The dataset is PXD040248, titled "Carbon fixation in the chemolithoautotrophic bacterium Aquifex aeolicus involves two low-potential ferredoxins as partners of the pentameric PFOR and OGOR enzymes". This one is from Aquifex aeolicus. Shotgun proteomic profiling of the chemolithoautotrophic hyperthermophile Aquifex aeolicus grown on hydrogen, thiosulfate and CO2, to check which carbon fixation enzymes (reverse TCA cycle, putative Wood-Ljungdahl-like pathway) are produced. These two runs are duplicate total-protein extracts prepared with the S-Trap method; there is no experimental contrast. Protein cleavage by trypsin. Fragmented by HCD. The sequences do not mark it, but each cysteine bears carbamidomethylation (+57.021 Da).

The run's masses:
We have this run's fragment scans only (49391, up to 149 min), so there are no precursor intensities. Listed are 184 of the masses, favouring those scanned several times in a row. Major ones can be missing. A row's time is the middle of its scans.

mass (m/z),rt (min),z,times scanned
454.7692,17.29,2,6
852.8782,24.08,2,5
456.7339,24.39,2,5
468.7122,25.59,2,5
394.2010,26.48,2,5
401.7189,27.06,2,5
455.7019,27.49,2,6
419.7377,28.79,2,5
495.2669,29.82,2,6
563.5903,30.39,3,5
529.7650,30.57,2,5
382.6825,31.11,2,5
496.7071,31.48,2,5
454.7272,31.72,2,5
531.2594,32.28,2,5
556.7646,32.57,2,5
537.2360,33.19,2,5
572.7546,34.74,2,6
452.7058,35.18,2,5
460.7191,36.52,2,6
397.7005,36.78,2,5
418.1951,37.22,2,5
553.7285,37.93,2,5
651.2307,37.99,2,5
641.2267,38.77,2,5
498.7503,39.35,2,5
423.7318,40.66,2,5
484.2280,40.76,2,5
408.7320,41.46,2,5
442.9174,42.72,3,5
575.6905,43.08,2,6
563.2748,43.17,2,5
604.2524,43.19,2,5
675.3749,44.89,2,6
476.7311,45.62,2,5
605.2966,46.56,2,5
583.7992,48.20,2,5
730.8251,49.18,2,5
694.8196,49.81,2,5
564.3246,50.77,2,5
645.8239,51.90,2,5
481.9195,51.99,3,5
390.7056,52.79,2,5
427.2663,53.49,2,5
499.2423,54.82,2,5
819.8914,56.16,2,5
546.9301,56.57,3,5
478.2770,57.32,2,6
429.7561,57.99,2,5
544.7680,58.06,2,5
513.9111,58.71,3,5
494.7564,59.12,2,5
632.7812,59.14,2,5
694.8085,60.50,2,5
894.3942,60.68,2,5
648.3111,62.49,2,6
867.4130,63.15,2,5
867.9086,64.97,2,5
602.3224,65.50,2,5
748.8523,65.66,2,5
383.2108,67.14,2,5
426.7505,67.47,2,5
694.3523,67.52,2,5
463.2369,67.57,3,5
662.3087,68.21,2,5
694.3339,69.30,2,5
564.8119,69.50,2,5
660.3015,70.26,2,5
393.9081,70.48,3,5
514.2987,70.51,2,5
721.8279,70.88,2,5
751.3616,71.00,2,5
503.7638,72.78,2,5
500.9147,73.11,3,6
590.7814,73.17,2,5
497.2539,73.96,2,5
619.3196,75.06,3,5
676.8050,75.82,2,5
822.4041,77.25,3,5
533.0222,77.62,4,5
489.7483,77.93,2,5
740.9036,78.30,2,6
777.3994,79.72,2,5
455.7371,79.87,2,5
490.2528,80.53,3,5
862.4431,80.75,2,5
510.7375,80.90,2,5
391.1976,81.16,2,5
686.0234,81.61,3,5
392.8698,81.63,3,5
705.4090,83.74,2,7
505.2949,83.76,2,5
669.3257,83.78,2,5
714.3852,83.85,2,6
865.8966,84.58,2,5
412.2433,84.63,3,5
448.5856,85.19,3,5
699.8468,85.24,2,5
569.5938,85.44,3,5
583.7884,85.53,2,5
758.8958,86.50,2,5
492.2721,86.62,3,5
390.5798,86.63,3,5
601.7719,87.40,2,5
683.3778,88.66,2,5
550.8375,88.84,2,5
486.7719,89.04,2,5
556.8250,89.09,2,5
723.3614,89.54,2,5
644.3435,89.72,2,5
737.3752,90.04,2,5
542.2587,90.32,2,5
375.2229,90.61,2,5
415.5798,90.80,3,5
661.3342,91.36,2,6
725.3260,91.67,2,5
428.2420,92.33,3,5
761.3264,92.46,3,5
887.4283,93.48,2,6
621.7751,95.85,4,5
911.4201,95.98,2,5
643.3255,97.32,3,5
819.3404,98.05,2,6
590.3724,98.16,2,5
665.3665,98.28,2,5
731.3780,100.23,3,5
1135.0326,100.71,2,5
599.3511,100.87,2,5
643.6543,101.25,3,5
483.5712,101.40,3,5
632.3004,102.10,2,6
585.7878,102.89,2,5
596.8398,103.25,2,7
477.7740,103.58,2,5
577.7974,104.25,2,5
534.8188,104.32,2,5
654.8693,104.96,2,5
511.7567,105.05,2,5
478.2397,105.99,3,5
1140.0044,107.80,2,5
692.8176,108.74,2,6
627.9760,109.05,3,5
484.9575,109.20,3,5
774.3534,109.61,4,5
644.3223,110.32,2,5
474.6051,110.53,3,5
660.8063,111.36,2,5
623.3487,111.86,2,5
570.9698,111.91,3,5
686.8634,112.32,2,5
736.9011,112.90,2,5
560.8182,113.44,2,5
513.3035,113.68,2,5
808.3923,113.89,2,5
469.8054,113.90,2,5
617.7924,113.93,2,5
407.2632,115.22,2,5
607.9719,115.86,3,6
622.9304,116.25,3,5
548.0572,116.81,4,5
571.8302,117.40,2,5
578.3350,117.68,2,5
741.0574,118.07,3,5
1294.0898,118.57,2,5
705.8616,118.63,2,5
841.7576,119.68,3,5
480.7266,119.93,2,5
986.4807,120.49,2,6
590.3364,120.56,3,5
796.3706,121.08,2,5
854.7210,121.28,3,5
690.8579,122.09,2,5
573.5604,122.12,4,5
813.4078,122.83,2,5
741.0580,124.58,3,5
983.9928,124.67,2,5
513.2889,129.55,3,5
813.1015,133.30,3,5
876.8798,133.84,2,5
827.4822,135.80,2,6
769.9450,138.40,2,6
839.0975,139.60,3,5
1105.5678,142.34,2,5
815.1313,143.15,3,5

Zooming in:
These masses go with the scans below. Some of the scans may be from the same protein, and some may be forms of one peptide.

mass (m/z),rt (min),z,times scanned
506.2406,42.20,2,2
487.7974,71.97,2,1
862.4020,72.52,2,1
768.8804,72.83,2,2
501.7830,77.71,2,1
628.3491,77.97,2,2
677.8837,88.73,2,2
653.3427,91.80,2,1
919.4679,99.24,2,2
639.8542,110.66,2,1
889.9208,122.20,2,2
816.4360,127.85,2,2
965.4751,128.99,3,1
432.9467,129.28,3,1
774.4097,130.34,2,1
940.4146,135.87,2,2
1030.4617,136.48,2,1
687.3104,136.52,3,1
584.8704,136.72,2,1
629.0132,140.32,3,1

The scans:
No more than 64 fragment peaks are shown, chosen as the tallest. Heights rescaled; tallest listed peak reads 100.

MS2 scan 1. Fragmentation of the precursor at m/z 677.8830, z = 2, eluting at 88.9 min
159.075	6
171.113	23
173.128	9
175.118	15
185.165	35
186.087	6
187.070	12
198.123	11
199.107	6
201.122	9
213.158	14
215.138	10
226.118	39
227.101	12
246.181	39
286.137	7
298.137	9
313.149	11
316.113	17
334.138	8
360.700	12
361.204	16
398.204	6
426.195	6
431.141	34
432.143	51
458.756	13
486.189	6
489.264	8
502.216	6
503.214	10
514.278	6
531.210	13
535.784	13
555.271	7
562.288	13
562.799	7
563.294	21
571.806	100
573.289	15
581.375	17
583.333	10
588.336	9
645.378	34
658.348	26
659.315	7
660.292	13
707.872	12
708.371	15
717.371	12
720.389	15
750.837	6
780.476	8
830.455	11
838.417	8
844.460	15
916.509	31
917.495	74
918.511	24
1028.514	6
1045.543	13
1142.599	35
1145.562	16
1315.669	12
Assignments:
* 185.165 = a2
* 213.158 = b2
* 246.181 = y2
* 313.149 = internal PQS
* 489.264 = y4
* 514.278 = y9-H2O²⁺
* 555.271 = internal PQSLE
* 562.799 = y10-H2O²⁺
* 563.294 = y10-NH3²⁺
* 571.806 = y10²⁺
* 588.336 = y5
* 717.371 = y6
* 830.455 = y7
* 917.495 = y8
* 1028.514 = y9-NH3
* 1045.543 = y9
* 1142.599 = y10
Plausible peptides: {"VIPQSLEVENVK": 0.99}
Source protein: L,D-TPase catalytic domain-containing protein (aq_183, O66569)

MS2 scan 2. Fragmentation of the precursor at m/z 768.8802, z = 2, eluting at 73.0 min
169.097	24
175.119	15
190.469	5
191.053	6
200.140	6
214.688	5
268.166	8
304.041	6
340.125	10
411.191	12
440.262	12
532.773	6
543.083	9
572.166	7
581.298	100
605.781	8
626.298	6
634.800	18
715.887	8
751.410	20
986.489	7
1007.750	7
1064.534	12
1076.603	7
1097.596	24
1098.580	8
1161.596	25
Assignments: -
Plausible peptides: no reliable match

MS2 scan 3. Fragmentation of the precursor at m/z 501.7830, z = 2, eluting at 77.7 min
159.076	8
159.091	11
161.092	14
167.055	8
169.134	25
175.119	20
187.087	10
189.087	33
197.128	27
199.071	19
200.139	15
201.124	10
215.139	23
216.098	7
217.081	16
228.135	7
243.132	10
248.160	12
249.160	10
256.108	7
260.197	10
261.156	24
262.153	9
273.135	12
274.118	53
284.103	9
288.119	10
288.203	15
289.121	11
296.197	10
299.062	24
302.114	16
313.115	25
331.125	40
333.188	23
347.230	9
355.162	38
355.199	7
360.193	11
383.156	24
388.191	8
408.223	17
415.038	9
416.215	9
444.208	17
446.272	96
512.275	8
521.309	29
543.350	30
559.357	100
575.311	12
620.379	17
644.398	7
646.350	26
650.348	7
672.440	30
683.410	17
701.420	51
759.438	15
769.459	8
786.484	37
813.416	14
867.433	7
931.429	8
Assignments:
* 175.119 = y1
* 189.087 = a2
* 199.071 = b2-H2O
* 217.081 = b2
* 262.153 = y2
* 313.115 = b3-H2O
* 331.125 = b3
* 333.188 = y3
* 416.215 = a4
* 444.208 = b4
* 446.272 = y4
* 559.357 = y5
* 672.440 = y6
* 769.459 = y7-NH3
* 786.484 = y7
Plausible peptides: {"DTNLILASR": 0.99}
Source protein: Uncharacterized protein (aq_2140, O67897)

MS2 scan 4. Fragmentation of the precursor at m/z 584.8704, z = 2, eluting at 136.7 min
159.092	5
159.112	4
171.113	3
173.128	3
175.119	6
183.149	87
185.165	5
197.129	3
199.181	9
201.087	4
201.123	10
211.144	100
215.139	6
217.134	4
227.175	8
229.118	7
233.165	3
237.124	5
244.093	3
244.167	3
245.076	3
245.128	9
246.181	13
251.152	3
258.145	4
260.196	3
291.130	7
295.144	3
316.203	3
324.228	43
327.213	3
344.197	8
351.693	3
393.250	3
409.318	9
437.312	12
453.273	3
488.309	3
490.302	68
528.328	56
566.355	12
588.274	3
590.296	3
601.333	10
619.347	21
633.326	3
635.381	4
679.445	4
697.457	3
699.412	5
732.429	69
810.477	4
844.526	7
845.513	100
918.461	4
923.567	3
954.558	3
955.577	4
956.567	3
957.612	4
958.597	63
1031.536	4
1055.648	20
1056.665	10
Assignments:
* 183.149 = a2
* 199.181 = internal LI-CO
* 211.144 = b2
* 217.134 = internal PF-CO
* 227.175 = internal LI
* 245.128 = internal PF
* 246.181 = y2
* 324.228 = b3
* 344.197 = internal PFV
* 393.250 = y3
* 409.318 = a4
* 437.312 = b4
* 453.273 = internal ILEP
* 490.302 = y4
* 528.328 = y9²⁺
* 566.355 = internal PLILE
* 601.333 = y5-H2O
* 619.347 = y5
* 679.445 = b6
* 732.429 = y6
* 845.513 = y7
* 923.567 = b8
* 958.597 = y8
* 1055.648 = y9
Plausible peptides: {"IPLILEPFVK": 0.99}
Source protein: histidine kinase (hksP2, O66656)

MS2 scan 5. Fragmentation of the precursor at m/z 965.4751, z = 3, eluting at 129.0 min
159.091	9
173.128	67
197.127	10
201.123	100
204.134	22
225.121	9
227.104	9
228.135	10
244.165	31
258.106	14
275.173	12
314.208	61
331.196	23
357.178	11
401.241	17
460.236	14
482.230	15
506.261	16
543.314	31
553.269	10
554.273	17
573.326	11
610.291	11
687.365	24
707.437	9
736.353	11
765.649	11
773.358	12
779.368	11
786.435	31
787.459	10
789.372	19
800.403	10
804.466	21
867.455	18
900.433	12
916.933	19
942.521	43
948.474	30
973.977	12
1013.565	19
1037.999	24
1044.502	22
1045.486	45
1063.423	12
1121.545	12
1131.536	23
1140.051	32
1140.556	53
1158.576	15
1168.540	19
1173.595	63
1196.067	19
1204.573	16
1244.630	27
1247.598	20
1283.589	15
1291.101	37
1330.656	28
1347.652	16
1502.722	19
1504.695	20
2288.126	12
Assignments:
* 173.128 = a2
* 201.123 = b2
* 228.135 = internal NL
* 244.165 = y2
* 314.208 = b3
* 331.196 = y3
* 357.178 = internal NLE
* 401.241 = b4
* 460.236 = y4
* 573.326 = y5
* 687.365 = y6
* 786.435 = y7
* 916.933 = y17²⁺
* 942.521 = y9
* 1013.565 = y10
* 1037.999 = y19²⁺
* 1131.536 = y21-NH3²⁺
* 1140.051 = y21²⁺
* 1140.556 = y21²⁺ isotope
* 1173.595 = y11
* 1244.630 = y12
* 1247.598 = y23²⁺
* 1291.101 = y24²⁺
* 1347.652 = y25²⁺
* 1502.722 = y14
* 1504.695 = b14-NH3
Plausible peptides: {"SLLSSQGFEISDKEEACAGVVNLESPK": 0.99}
Source protein: Uncharacterized protein (aq_2140, O67897)

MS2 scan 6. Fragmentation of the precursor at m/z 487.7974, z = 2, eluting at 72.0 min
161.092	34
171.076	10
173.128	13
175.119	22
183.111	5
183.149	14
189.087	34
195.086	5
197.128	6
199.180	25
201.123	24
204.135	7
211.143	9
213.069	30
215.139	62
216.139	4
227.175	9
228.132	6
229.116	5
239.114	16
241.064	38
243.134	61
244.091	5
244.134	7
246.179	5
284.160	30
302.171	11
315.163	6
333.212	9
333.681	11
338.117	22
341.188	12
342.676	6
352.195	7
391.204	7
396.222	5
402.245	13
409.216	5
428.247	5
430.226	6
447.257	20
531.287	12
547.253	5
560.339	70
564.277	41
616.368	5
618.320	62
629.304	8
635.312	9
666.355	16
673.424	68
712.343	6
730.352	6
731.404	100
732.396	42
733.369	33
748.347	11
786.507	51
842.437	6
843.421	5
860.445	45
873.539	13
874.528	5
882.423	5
Assignments:
* 161.092 = a2
* 171.076 = b2-H2O
* 189.087 = b2
* 246.179 = y2
* 284.160 = b3-H2O
* 302.171 = b3
* 315.163 = internal INS
* 333.212 = y3
* 428.247 = internal IINS
* 430.226 = y4-NH3
* 447.257 = y4
* 560.339 = y5
* 673.424 = y6
* 786.507 = y7
* 873.539 = y8
Plausible peptides: {"TSLIINSVK": 0.99}
Source protein: Cobalamin synthesis related protein CobW (cobW, O66539)
Probable co-eluting peptide: IEISELNR [z=2] - y1 175.119, b2 243.134, y3 402.245, y4 531.287, y5 618.320, y6 731.404, y7 860.445

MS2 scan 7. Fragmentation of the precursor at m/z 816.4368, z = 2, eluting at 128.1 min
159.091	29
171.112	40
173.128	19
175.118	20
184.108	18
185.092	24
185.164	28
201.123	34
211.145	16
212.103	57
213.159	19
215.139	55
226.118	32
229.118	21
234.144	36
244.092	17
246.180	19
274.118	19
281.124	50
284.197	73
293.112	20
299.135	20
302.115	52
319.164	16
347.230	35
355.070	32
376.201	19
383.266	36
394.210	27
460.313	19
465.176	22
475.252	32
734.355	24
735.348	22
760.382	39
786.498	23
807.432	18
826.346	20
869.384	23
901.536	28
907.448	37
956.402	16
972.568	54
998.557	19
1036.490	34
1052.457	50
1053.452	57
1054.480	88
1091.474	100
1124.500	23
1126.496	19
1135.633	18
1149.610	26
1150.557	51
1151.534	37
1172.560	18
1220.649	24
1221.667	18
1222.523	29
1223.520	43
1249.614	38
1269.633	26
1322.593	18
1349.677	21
Assignments:
* 171.112 = b2
* 284.197 = b3
* 319.164 = y3
* 383.266 = b4
* 475.252 = y5
* 760.382 = y8
* 807.432 = p-H2O²⁺
* 907.448 = y9
* 1036.490 = y10
* 1150.557 = y11
* 1249.614 = y12
Plausible peptides: {"VAIVVNEFGEVGVDGK": 0.99}
Source protein: Cobalamin synthesis related protein CobW (cobW, O66539)

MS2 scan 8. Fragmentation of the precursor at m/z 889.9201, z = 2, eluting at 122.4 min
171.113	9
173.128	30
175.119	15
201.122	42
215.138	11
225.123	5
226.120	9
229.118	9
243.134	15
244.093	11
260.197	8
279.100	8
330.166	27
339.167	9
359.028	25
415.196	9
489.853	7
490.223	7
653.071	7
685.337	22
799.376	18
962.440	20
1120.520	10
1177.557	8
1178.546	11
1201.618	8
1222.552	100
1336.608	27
Assignments:
* 173.128 = a2
* 175.119 = y1
* 201.122 = b2
* 215.138 = internal IE-CO
* 225.123 = internal IE-H2O
* 243.134 = internal IE
* 330.166 = b3
* 685.337 = y5
* 799.376 = y6
* 962.440 = y7
* 1222.552 = y9
* 1336.608 = y10
Plausible peptides: {"SIELNPYYNPSYYR": 0.99}
Source protein: L,D-TPase catalytic domain-containing protein (aq_183, O66569)

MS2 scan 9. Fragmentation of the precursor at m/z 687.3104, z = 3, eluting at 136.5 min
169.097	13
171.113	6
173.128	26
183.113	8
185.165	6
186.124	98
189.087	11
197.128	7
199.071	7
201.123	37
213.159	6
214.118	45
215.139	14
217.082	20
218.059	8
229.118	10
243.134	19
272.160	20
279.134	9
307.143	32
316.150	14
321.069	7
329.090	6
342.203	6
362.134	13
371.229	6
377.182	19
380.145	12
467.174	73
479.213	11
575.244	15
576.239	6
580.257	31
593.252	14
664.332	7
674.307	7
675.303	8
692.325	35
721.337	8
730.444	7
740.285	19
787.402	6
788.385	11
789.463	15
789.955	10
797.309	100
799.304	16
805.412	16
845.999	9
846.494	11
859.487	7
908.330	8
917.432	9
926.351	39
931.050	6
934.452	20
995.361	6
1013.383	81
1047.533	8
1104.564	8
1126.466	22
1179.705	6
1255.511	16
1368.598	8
Assignments:
* 173.128 = internal LS-CO
* 183.113 = internal LS-H2O
* 185.165 = internal VL-CO
* 186.124 = a2
* 189.087 = internal SE-CO
* 199.071 = internal SE-H2O
* 201.123 = internal LS
* 213.159 = internal VL
* 214.118 = b2
* 215.139 = internal LE-CO
* 217.082 = internal SE
* 218.059 = internal GC
* 229.118 = internal EV
* 243.134 = internal LE
* 307.143 = y2
* 316.150 = internal SEV
* 321.069 = internal CC
* 342.203 = internal EVL
* 362.134 = y5-NH3²⁺
* 377.182 = b3
* 380.145 = internal YSE
* 467.174 = y3
* 479.213 = internal VYSE
* 575.244 = b5-H2O
* 580.257 = y4
* 593.252 = b5
* 664.332 = a6
* 674.307 = b6-H2O
* 675.303 = b6-NH3
* 692.325 = b6
* 740.285 = y5
* 787.402 = b7-H2O
* 788.385 = b7-NH3
* 797.309 = y6
* 805.412 = b7
* 917.432 = b8-NH3
* 926.351 = y7
* 934.452 = b8
* 1013.383 = y8
* 1047.533 = b9
* 1126.466 = y9
* 1255.511 = y10
* 1368.598 = y11
Plausible peptides: {"NVYSEVLELSEGCICCK": 0.99}
Source protein: Cobalamin synthesis related protein CobW (cobW, O66539)

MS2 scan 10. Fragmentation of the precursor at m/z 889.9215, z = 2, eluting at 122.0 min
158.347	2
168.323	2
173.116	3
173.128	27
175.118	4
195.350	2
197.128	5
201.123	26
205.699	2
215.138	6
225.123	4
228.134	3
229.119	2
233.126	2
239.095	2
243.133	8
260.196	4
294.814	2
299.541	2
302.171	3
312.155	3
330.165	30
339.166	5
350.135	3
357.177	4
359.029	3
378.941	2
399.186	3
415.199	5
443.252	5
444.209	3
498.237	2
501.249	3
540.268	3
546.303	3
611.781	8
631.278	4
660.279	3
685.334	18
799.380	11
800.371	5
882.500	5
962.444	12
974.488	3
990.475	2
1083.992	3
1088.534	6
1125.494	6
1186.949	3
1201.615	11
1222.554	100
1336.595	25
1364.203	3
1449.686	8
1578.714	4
The same precursor as scan 8 and at about the same time. Shared peaks include scan 8's b2, b3, y1, y5, y6, y7, y9 and y10.
Assignments:
* 173.128 = a2
* 175.118 = y1
* 201.123 = b2
* 215.138 = internal IE-CO
* 225.123 = internal IE-H2O
* 228.134 = internal LN
* 243.133 = internal IE
* 302.171 = a3
* 312.155 = b3-H2O
* 330.165 = b3
* 339.166 = internal ELN-H2O
* 357.177 = internal ELN
* 443.252 = b4
* 501.249 = y3
* 540.268 = b5-NH3
* 611.781 = y9²⁺
* 660.279 = y10-NH3²⁺
* 685.334 = y5
* 799.380 = y6
* 800.371 = b7-NH3
* 962.444 = y7
* 1125.494 = y8
* 1222.554 = y9
* 1336.595 = y10
* 1449.686 = y11
* 1578.714 = y12
Plausible peptides: {"SIELNPYYNPSYYR": 0.99}
Source protein: L,D-TPase catalytic domain-containing protein (aq_183, O66569)

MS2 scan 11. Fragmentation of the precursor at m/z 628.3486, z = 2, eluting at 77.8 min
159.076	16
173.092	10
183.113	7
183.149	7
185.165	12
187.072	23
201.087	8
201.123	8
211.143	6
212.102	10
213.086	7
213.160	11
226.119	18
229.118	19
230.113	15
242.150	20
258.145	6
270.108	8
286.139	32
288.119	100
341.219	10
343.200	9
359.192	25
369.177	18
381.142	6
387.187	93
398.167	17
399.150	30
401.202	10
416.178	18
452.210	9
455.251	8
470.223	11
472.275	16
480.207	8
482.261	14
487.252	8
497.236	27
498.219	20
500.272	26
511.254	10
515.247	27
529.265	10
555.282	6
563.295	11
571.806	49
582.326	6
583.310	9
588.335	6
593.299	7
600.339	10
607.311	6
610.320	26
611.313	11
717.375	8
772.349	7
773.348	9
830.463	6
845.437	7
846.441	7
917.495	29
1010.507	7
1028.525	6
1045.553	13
Relative to scan 1, this peptide measures about 99.07 Da lighter. Recurring here: that scan's y5, y6, y7, y8, y9 and y10²⁺.
Assignments:
* 183.149 = a2
* 211.143 = b2
* 343.200 = y3-NH3
* 359.192 = y6²⁺
* 563.295 = y10-NH3²⁺
* 571.806 = y10²⁺
* 588.335 = y5
* 717.375 = y6
* 830.463 = y7
* 917.495 = y8
* 1010.507 = b9
* 1028.525 = y9-NH3
* 1045.553 = y9
Plausible peptides: {"IPQSLEVENVK": 0.99}
Source protein: L,D-TPase catalytic domain-containing protein (aq_183, O66569)

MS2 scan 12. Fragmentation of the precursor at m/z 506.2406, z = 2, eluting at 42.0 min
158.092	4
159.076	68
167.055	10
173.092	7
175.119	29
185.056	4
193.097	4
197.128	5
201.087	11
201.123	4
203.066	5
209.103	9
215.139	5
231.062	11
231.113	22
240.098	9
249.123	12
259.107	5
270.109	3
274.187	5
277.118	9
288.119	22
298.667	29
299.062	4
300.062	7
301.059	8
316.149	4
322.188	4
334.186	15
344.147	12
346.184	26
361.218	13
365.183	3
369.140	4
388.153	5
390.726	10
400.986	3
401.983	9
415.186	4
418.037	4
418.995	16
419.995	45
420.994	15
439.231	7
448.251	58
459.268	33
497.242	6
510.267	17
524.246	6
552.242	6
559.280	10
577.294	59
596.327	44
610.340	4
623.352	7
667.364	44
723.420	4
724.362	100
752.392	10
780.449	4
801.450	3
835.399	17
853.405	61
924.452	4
Assignments:
* 158.092 = y1-NH3
* 159.076 = b2
* 173.092 = internal AE-CO
* 175.119 = y1
* 201.087 = internal AE
* 249.123 = internal EF-CO
* 259.107 = internal EF-H2O
* 270.109 = b3-H2O
* 274.187 = y2
* 277.118 = internal EF
* 288.119 = b3
* 361.218 = y3
* 448.251 = y4
* 559.280 = y5-H2O
* 577.294 = y5
* 724.362 = y6
* 835.399 = y7-H2O
* 853.405 = y7
Plausible peptides: {"SAEFESSVR": 0.99}
Source protein: Cobalamin synthesis related protein CobW (cobW, O66539)

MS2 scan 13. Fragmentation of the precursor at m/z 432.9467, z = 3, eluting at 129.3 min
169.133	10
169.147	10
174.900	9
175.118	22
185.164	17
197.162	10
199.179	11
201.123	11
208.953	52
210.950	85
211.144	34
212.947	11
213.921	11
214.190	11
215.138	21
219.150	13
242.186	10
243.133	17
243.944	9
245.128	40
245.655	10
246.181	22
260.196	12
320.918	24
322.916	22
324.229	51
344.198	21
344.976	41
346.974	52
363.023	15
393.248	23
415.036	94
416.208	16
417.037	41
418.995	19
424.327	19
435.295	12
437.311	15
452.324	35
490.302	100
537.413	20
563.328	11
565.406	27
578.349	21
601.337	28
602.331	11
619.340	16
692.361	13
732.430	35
Relative to scan 4, the neutral mass is about 128.09 Da heavier. Shared peaks include that scan's y2, y3, y4, y5 and y6. Shifted by that mass: scan 4's b3 to 452.324 (b4 here), b4 to 565.406 (b5 here).
Assignments:
* 214.190 = a2
* 242.186 = b2
* 245.655 = y4²⁺
* 246.181 = y2
* 324.229 = internal IPL
* 344.198 = internal PFV
* 393.248 = y3
* 424.327 = a4
* 435.295 = b4-NH3
* 437.311 = internal IPLI
* 452.324 = b4
* 490.302 = y4
* 537.413 = a5
* 565.406 = b5
* 601.337 = y5-H2O
* 619.340 = y5
* 732.430 = y6
Plausible peptides: {"KIPLILEPFVK": 0.99}
Source protein: histidine kinase (hksP2, O66656)

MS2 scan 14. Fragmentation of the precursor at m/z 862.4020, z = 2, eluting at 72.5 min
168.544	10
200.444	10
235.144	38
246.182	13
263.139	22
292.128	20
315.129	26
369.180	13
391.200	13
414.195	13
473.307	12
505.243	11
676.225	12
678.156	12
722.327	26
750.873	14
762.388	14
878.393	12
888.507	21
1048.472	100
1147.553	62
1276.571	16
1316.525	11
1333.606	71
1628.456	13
Assignments:
* 235.144 = a2
* 246.182 = y2
* 263.139 = b2
* 292.128 = internal YQ
* 315.129 = internal QGE
* 391.200 = b3
* 473.307 = y4
* 722.327 = y13-H2O²⁺
* 762.388 = y6
* 1048.472 = y9
* 1147.553 = y10
* 1276.571 = y11
* 1333.606 = y12
Plausible peptides: {"VYQGEVGNDCENIVK": 0.99}
Source protein: EAL domain-containing protein (aq_083, O66495)

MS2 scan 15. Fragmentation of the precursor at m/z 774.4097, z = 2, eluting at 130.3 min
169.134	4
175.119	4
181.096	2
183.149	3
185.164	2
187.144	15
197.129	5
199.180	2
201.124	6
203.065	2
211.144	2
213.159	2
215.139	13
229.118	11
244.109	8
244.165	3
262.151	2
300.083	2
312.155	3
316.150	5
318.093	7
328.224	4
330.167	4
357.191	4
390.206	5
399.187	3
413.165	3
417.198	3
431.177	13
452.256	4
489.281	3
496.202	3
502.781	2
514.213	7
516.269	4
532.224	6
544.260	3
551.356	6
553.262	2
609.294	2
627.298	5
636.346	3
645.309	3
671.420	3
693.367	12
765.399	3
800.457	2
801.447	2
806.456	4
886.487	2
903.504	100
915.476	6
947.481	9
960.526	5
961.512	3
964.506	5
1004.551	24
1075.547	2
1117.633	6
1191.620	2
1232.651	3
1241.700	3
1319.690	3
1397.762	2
Assignments:
* 175.119 = y1
* 183.149 = internal PL-CO
* 187.144 = internal LT-CO
* 197.129 = internal LT-H2O
* 201.124 = a2
* 203.065 = internal DS
* 211.144 = internal PL
* 215.139 = internal LT
* 229.118 = b2
* 262.151 = y2
* 300.083 = internal DSD-H2O
* 312.155 = internal DLT-H2O
* 316.150 = b3
* 318.093 = internal DSD
* 330.167 = internal DLT
* 390.206 = y3
* 413.165 = b4-H2O
* 417.198 = internal SDLT
* 431.177 = b4
* 452.256 = y8²⁺
* 489.281 = y4
* 502.781 = y9²⁺
* 516.269 = a5
* 544.260 = b5
* 627.298 = b6-H2O
* 636.346 = y5
* 645.309 = b6
* 693.367 = y6
* 765.399 = p-H2O²⁺
* 806.456 = y7
* 903.504 = y8
* 1004.551 = y9
* 1117.633 = y10
* 1232.651 = y11
* 1319.690 = y12
Plausible peptides: {"LDSDLTPLGFVQSR": 0.99}
Source protein: Phosphoglycerate mutase (gpmA, O67630)

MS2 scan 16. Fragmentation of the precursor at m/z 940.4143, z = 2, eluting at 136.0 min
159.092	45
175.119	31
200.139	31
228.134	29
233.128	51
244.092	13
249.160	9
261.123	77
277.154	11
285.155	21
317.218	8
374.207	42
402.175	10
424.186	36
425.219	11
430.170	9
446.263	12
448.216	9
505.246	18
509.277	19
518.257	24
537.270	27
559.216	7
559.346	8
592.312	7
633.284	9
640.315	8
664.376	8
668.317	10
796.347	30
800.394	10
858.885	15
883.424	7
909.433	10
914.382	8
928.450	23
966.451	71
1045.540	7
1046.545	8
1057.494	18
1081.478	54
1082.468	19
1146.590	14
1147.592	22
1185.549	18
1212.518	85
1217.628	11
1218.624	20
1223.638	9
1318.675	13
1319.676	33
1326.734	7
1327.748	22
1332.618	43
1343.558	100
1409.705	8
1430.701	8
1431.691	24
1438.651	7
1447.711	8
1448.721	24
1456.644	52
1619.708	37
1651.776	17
Assignments: -
Plausible peptides: no reliable match

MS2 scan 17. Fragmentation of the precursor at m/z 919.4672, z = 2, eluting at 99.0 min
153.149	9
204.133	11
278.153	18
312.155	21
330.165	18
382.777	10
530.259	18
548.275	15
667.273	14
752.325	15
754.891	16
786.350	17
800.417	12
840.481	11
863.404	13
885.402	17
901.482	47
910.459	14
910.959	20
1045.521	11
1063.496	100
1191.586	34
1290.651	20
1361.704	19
Assignments: -
Plausible peptides: none found

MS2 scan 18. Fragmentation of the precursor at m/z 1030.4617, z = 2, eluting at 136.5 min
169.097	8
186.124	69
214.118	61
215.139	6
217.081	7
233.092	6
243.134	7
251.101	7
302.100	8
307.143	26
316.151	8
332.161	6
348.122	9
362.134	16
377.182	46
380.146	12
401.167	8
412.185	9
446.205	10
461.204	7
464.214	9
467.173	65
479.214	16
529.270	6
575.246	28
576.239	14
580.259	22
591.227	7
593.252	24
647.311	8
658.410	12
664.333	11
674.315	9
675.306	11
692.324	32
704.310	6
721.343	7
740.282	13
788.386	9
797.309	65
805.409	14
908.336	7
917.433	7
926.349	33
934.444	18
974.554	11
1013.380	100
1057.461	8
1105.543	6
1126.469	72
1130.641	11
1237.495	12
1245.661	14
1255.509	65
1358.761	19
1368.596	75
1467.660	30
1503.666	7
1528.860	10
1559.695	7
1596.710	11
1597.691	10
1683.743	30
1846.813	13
Same neutral mass as scan 9, at another charge and at about the same time. The peaks in common include scan 9's y4, y5, y6, y7, y8, y9, y10 and y11.
Assignments:
* 186.124 = a2
* 214.118 = b2
* 215.139 = internal LE-CO
* 217.081 = internal SE
* 233.092 = internal YS-H2O
* 243.134 = internal LE
* 251.101 = internal YS
* 307.143 = y2
* 316.151 = internal SEV
* 362.134 = internal YSE-H2O
* 377.182 = b3
* 380.146 = internal YSE
* 446.205 = b4-H2O
* 464.214 = b4
* 467.173 = y3
* 479.214 = internal VYSE
* 575.246 = b5-H2O
* 580.259 = y4
* 593.252 = b5
* 664.333 = a6
* 674.315 = b6-H2O
* 692.324 = b6
* 740.282 = y5
* 788.386 = b7-NH3
* 797.309 = y6
* 805.409 = b7
* 908.336 = y7-H2O
* 917.433 = b8-NH3
* 926.349 = y7
* 934.444 = b8
* 1013.380 = y8
* 1126.469 = y9
* 1237.495 = y10-H2O
* 1255.509 = y10
* 1368.596 = y11
* 1467.660 = y12
* 1596.710 = y13
* 1683.743 = y14
* 1846.813 = y15
Plausible peptides: {"NVYSEVLELSEGCICCK": 0.99}
Source protein: Cobalamin synthesis related protein CobW (cobW, O66539)

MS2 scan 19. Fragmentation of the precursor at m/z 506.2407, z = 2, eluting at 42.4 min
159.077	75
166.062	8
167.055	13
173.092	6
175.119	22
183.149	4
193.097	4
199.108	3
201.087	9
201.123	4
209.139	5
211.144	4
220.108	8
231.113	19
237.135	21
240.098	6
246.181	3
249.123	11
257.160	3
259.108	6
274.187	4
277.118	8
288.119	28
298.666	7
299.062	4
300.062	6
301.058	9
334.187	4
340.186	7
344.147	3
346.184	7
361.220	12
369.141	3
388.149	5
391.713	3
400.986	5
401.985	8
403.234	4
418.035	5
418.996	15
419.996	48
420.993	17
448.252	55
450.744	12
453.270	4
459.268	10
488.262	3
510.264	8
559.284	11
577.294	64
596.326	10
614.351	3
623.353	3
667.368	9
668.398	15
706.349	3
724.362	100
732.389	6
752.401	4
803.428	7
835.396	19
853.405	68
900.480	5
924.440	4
Same precursor as scan 12 and at about the same time. Shared peaks include scan 12's b3, y1, y2, y3, y4, y5, y6 and y7.
Assignments:
* 159.077 = b2
* 173.092 = internal AE-CO
* 175.119 = y1
* 201.087 = internal AE
* 249.123 = internal EF-CO
* 257.160 = y2-NH3
* 259.108 = internal EF-H2O
* 274.187 = y2
* 277.118 = internal EF
* 288.119 = b3
* 361.220 = y3
* 448.252 = y4
* 559.284 = y5-H2O
* 577.294 = y5
* 706.349 = y6-H2O
* 724.362 = y6
* 835.396 = y7-H2O
* 853.405 = y7
* 924.440 = y8
Plausible peptides: {"SAEFESSVR": 0.99}
Source protein: Cobalamin synthesis related protein CobW (cobW, O66539)

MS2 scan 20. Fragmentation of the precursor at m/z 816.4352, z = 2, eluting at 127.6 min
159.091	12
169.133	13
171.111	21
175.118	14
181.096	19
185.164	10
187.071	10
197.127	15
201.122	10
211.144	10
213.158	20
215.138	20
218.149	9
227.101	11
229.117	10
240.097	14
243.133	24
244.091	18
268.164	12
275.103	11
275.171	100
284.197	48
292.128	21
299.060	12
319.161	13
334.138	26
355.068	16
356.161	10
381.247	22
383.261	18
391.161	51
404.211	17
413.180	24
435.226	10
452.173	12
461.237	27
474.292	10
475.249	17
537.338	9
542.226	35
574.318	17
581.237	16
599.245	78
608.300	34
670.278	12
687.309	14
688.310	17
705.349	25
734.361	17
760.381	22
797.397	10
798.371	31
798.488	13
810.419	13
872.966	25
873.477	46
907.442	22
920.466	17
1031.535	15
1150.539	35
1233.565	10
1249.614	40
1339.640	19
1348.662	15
The same precursor as scan 7 and at about the same time. Shared peaks include that scan's b3, b4, y3, y5, y8, y9, y11 and y12.
Assignments:
* 171.111 = b2
* 284.197 = b3
* 319.161 = y3
* 334.138 = internal EFG
* 383.261 = b4
* 391.161 = internal NEF
* 475.249 = y5
* 574.318 = y6
* 760.381 = y8
* 907.442 = y9
* 1150.539 = y11
* 1249.614 = y12
* 1348.662 = y13
Plausible peptides: {"VAIVVNEFGEVGVDGK": 0.99}
Source protein: Cobalamin synthesis related protein CobW (cobW, O66539)

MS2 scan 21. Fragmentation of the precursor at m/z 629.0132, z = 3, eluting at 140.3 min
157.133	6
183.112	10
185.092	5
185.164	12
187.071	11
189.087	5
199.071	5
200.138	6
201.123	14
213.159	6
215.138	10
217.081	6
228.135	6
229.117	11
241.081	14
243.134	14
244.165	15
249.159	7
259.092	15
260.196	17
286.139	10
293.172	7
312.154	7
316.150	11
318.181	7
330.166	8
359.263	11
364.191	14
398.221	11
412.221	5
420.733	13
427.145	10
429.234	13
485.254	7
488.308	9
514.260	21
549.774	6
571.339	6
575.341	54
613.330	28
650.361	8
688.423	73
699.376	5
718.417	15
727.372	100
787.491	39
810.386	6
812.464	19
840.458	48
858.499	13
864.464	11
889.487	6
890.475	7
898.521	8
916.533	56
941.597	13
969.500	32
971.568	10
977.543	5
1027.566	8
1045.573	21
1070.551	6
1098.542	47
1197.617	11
Assignments:
* 183.112 = internal LS-H2O
* 185.164 = internal VL-CO
* 189.087 = internal SE-CO
* 199.071 = internal SE-H2O
* 200.138 = internal NL-CO
* 201.123 = internal LS
* 213.159 = internal VL
* 215.138 = internal LE-CO
* 217.081 = internal SE
* 228.135 = internal NL
* 229.117 = internal EV
* 241.081 = internal EE-H2O
* 243.134 = internal LE
* 259.092 = internal EE
* 260.196 = y2
* 312.154 = internal LSE-H2O
* 316.150 = internal SEV
* 330.166 = internal LSE
* 359.263 = y3
* 364.191 = b6²⁺
* 412.221 = b7-NH3²⁺
* 420.733 = b7²⁺
* 429.234 = internal EVLS
* 485.254 = b8²⁺
* 488.308 = y4
* 514.260 = b4
* 549.774 = b9²⁺
* 575.341 = y5
* 613.330 = b5
* 688.423 = y6
* 699.376 = a6
* 727.372 = b6
* 787.491 = y7
* 812.464 = a7
* 840.458 = b7
* 898.521 = y8-H2O
* 916.533 = y8
* 969.500 = b8
* 1027.566 = y9-H2O
* 1045.573 = y9
* 1070.551 = a9
* 1098.542 = b9
* 1197.617 = b10
Plausible peptides: {"VREEVNLEEVLSEVLK": 0.99}
Source protein: histidine kinase (hksP2, O66656)

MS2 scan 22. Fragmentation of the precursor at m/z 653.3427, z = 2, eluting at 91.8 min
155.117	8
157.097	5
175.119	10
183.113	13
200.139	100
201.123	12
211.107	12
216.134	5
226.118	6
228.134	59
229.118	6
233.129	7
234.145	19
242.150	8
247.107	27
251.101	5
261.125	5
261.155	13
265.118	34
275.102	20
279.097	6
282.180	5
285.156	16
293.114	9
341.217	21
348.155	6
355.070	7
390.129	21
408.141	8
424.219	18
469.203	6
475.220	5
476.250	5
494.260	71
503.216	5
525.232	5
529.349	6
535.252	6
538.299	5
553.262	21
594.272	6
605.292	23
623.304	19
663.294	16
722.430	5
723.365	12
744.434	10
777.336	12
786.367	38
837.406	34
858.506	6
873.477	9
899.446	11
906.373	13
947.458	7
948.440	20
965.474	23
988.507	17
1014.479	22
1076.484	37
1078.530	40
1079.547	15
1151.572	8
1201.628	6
Assignments:
* 200.139 = a2
* 211.107 = b2-NH3
* 228.134 = b2
* 261.155 = y2
* 285.156 = internal NAV
* 341.217 = b3
* 424.219 = y3
* 535.252 = y4-H2O
* 553.262 = y4
* 723.365 = y6
* 837.406 = y7
* 947.458 = y8-H2O
* 948.440 = y8-NH3
* 965.474 = y8
Plausible peptides: {"NLLQNAVEYNK": 0.99}
Source protein: histidine kinase (hksP2, O66656)
Probable co-eluting peptide: EYDLYEPYSK [z=2] - y2 234.145, b2 293.114, b3 408.141, y4 494.260, y5 623.304, y6 786.367, y7 899.446, y8 1014.479

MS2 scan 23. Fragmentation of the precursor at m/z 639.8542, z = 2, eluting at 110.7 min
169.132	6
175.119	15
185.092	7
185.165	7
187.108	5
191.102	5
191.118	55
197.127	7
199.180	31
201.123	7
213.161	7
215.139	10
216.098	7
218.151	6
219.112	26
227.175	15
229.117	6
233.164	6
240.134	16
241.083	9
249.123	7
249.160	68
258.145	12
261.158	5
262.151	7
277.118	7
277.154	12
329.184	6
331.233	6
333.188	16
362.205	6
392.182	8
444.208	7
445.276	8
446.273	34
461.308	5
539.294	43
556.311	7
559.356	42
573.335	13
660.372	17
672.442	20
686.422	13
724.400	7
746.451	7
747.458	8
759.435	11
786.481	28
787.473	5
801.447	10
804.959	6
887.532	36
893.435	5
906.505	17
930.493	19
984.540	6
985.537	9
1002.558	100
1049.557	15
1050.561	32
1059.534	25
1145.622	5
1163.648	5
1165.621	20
Against scan 3, this peptide measures about 276.14 Da heavier. Recurring here: scan 3's y1, y2, y3, y4, y5, y6 and y7.
Assignments:
* 175.119 = y1
* 199.180 = internal LI-CO
* 216.098 = internal TN
* 227.175 = internal LI
* 249.160 = a2
* 262.151 = y2
* 277.154 = b2
* 329.184 = internal TNL
* 333.188 = y3
* 392.182 = b3
* 444.208 = internal DTNL
* 446.273 = y4
* 559.356 = y5
* 672.442 = y6
* 786.481 = y7
* 887.532 = y8
* 984.540 = y9-H2O
* 985.537 = y9-NH3
* 1002.558 = y9
* 1165.621 = y10
Plausible peptides: {"LYDTNLILASR": 0.99}
Source protein: Uncharacterized protein (aq_2140, O67897)

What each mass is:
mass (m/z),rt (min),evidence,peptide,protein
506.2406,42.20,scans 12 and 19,SAEFESSVR,cobW
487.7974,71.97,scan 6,TSLIINSVK,cobW
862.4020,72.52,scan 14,VYQGEVGNDCENIVK,EAL domain-containing protein (O66495)
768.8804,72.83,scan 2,unknown,-
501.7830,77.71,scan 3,DTNLILASR,Uncharacterized protein (O67897)
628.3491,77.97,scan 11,IPQSLEVENVK,"L,D-TPase catalytic domain-containing protein (O66569)"
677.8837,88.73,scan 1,VIPQSLEVENVK,"L,D-TPase catalytic domain-containing protein (O66569)"
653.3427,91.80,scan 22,NLLQNAVEYNK,hksP2
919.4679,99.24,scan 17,unknown,-
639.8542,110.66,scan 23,LYDTNLILASR,Uncharacterized protein (O67897)
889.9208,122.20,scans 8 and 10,SIELNPYYNPSYYR,"L,D-TPase catalytic domain-containing protein (O66569)"
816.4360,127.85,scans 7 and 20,VAIVVNEFGEVGVDGK,cobW
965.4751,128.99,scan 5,SLLSSQGFEISDKEEACAGVVNLESPK,Uncharacterized protein (O67897)
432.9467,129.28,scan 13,KIPLILEPFVK,hksP2
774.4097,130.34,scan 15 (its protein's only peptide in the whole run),LDSDLTPLGFVQSR,gpmA (rests on one peptide)
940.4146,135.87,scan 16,unknown,-
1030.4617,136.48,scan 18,NVYSEVLELSEGCICCK,cobW
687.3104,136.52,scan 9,NVYSEVLELSEGCICCK,cobW
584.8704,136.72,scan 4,IPLILEPFVK,hksP2
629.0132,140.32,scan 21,VREEVNLEEVLSEVLK,hksP2

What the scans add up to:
- Scans 1, 8, 10 and 11: 3 peptides of L,D-TPase catalytic domain-containing protein (aq_183, O66569). These scans cover residues 84-97 and 272-283 of its 397 residues.
- Scans 3, 5 and 23: 3 peptides of Uncharacterized protein (aq_2140, O67897). These scans cover residues 5-15 and 18-44 of its 101 residues.
- Scans 4, 13, 21 and 22: 4 peptides of histidine kinase (hksP2, O66656). These scans cover residues 164-179, 214-224 and 255-265 of its 310 residues.
- Scans 6, 7, 9, 12, 18, 19 and 20: 4 peptides of Cobalamin synthesis related protein CobW (cobW, O66539). These scans cover residues 16-24, 32-47, 51-67 and 69-77 of its 292 residues.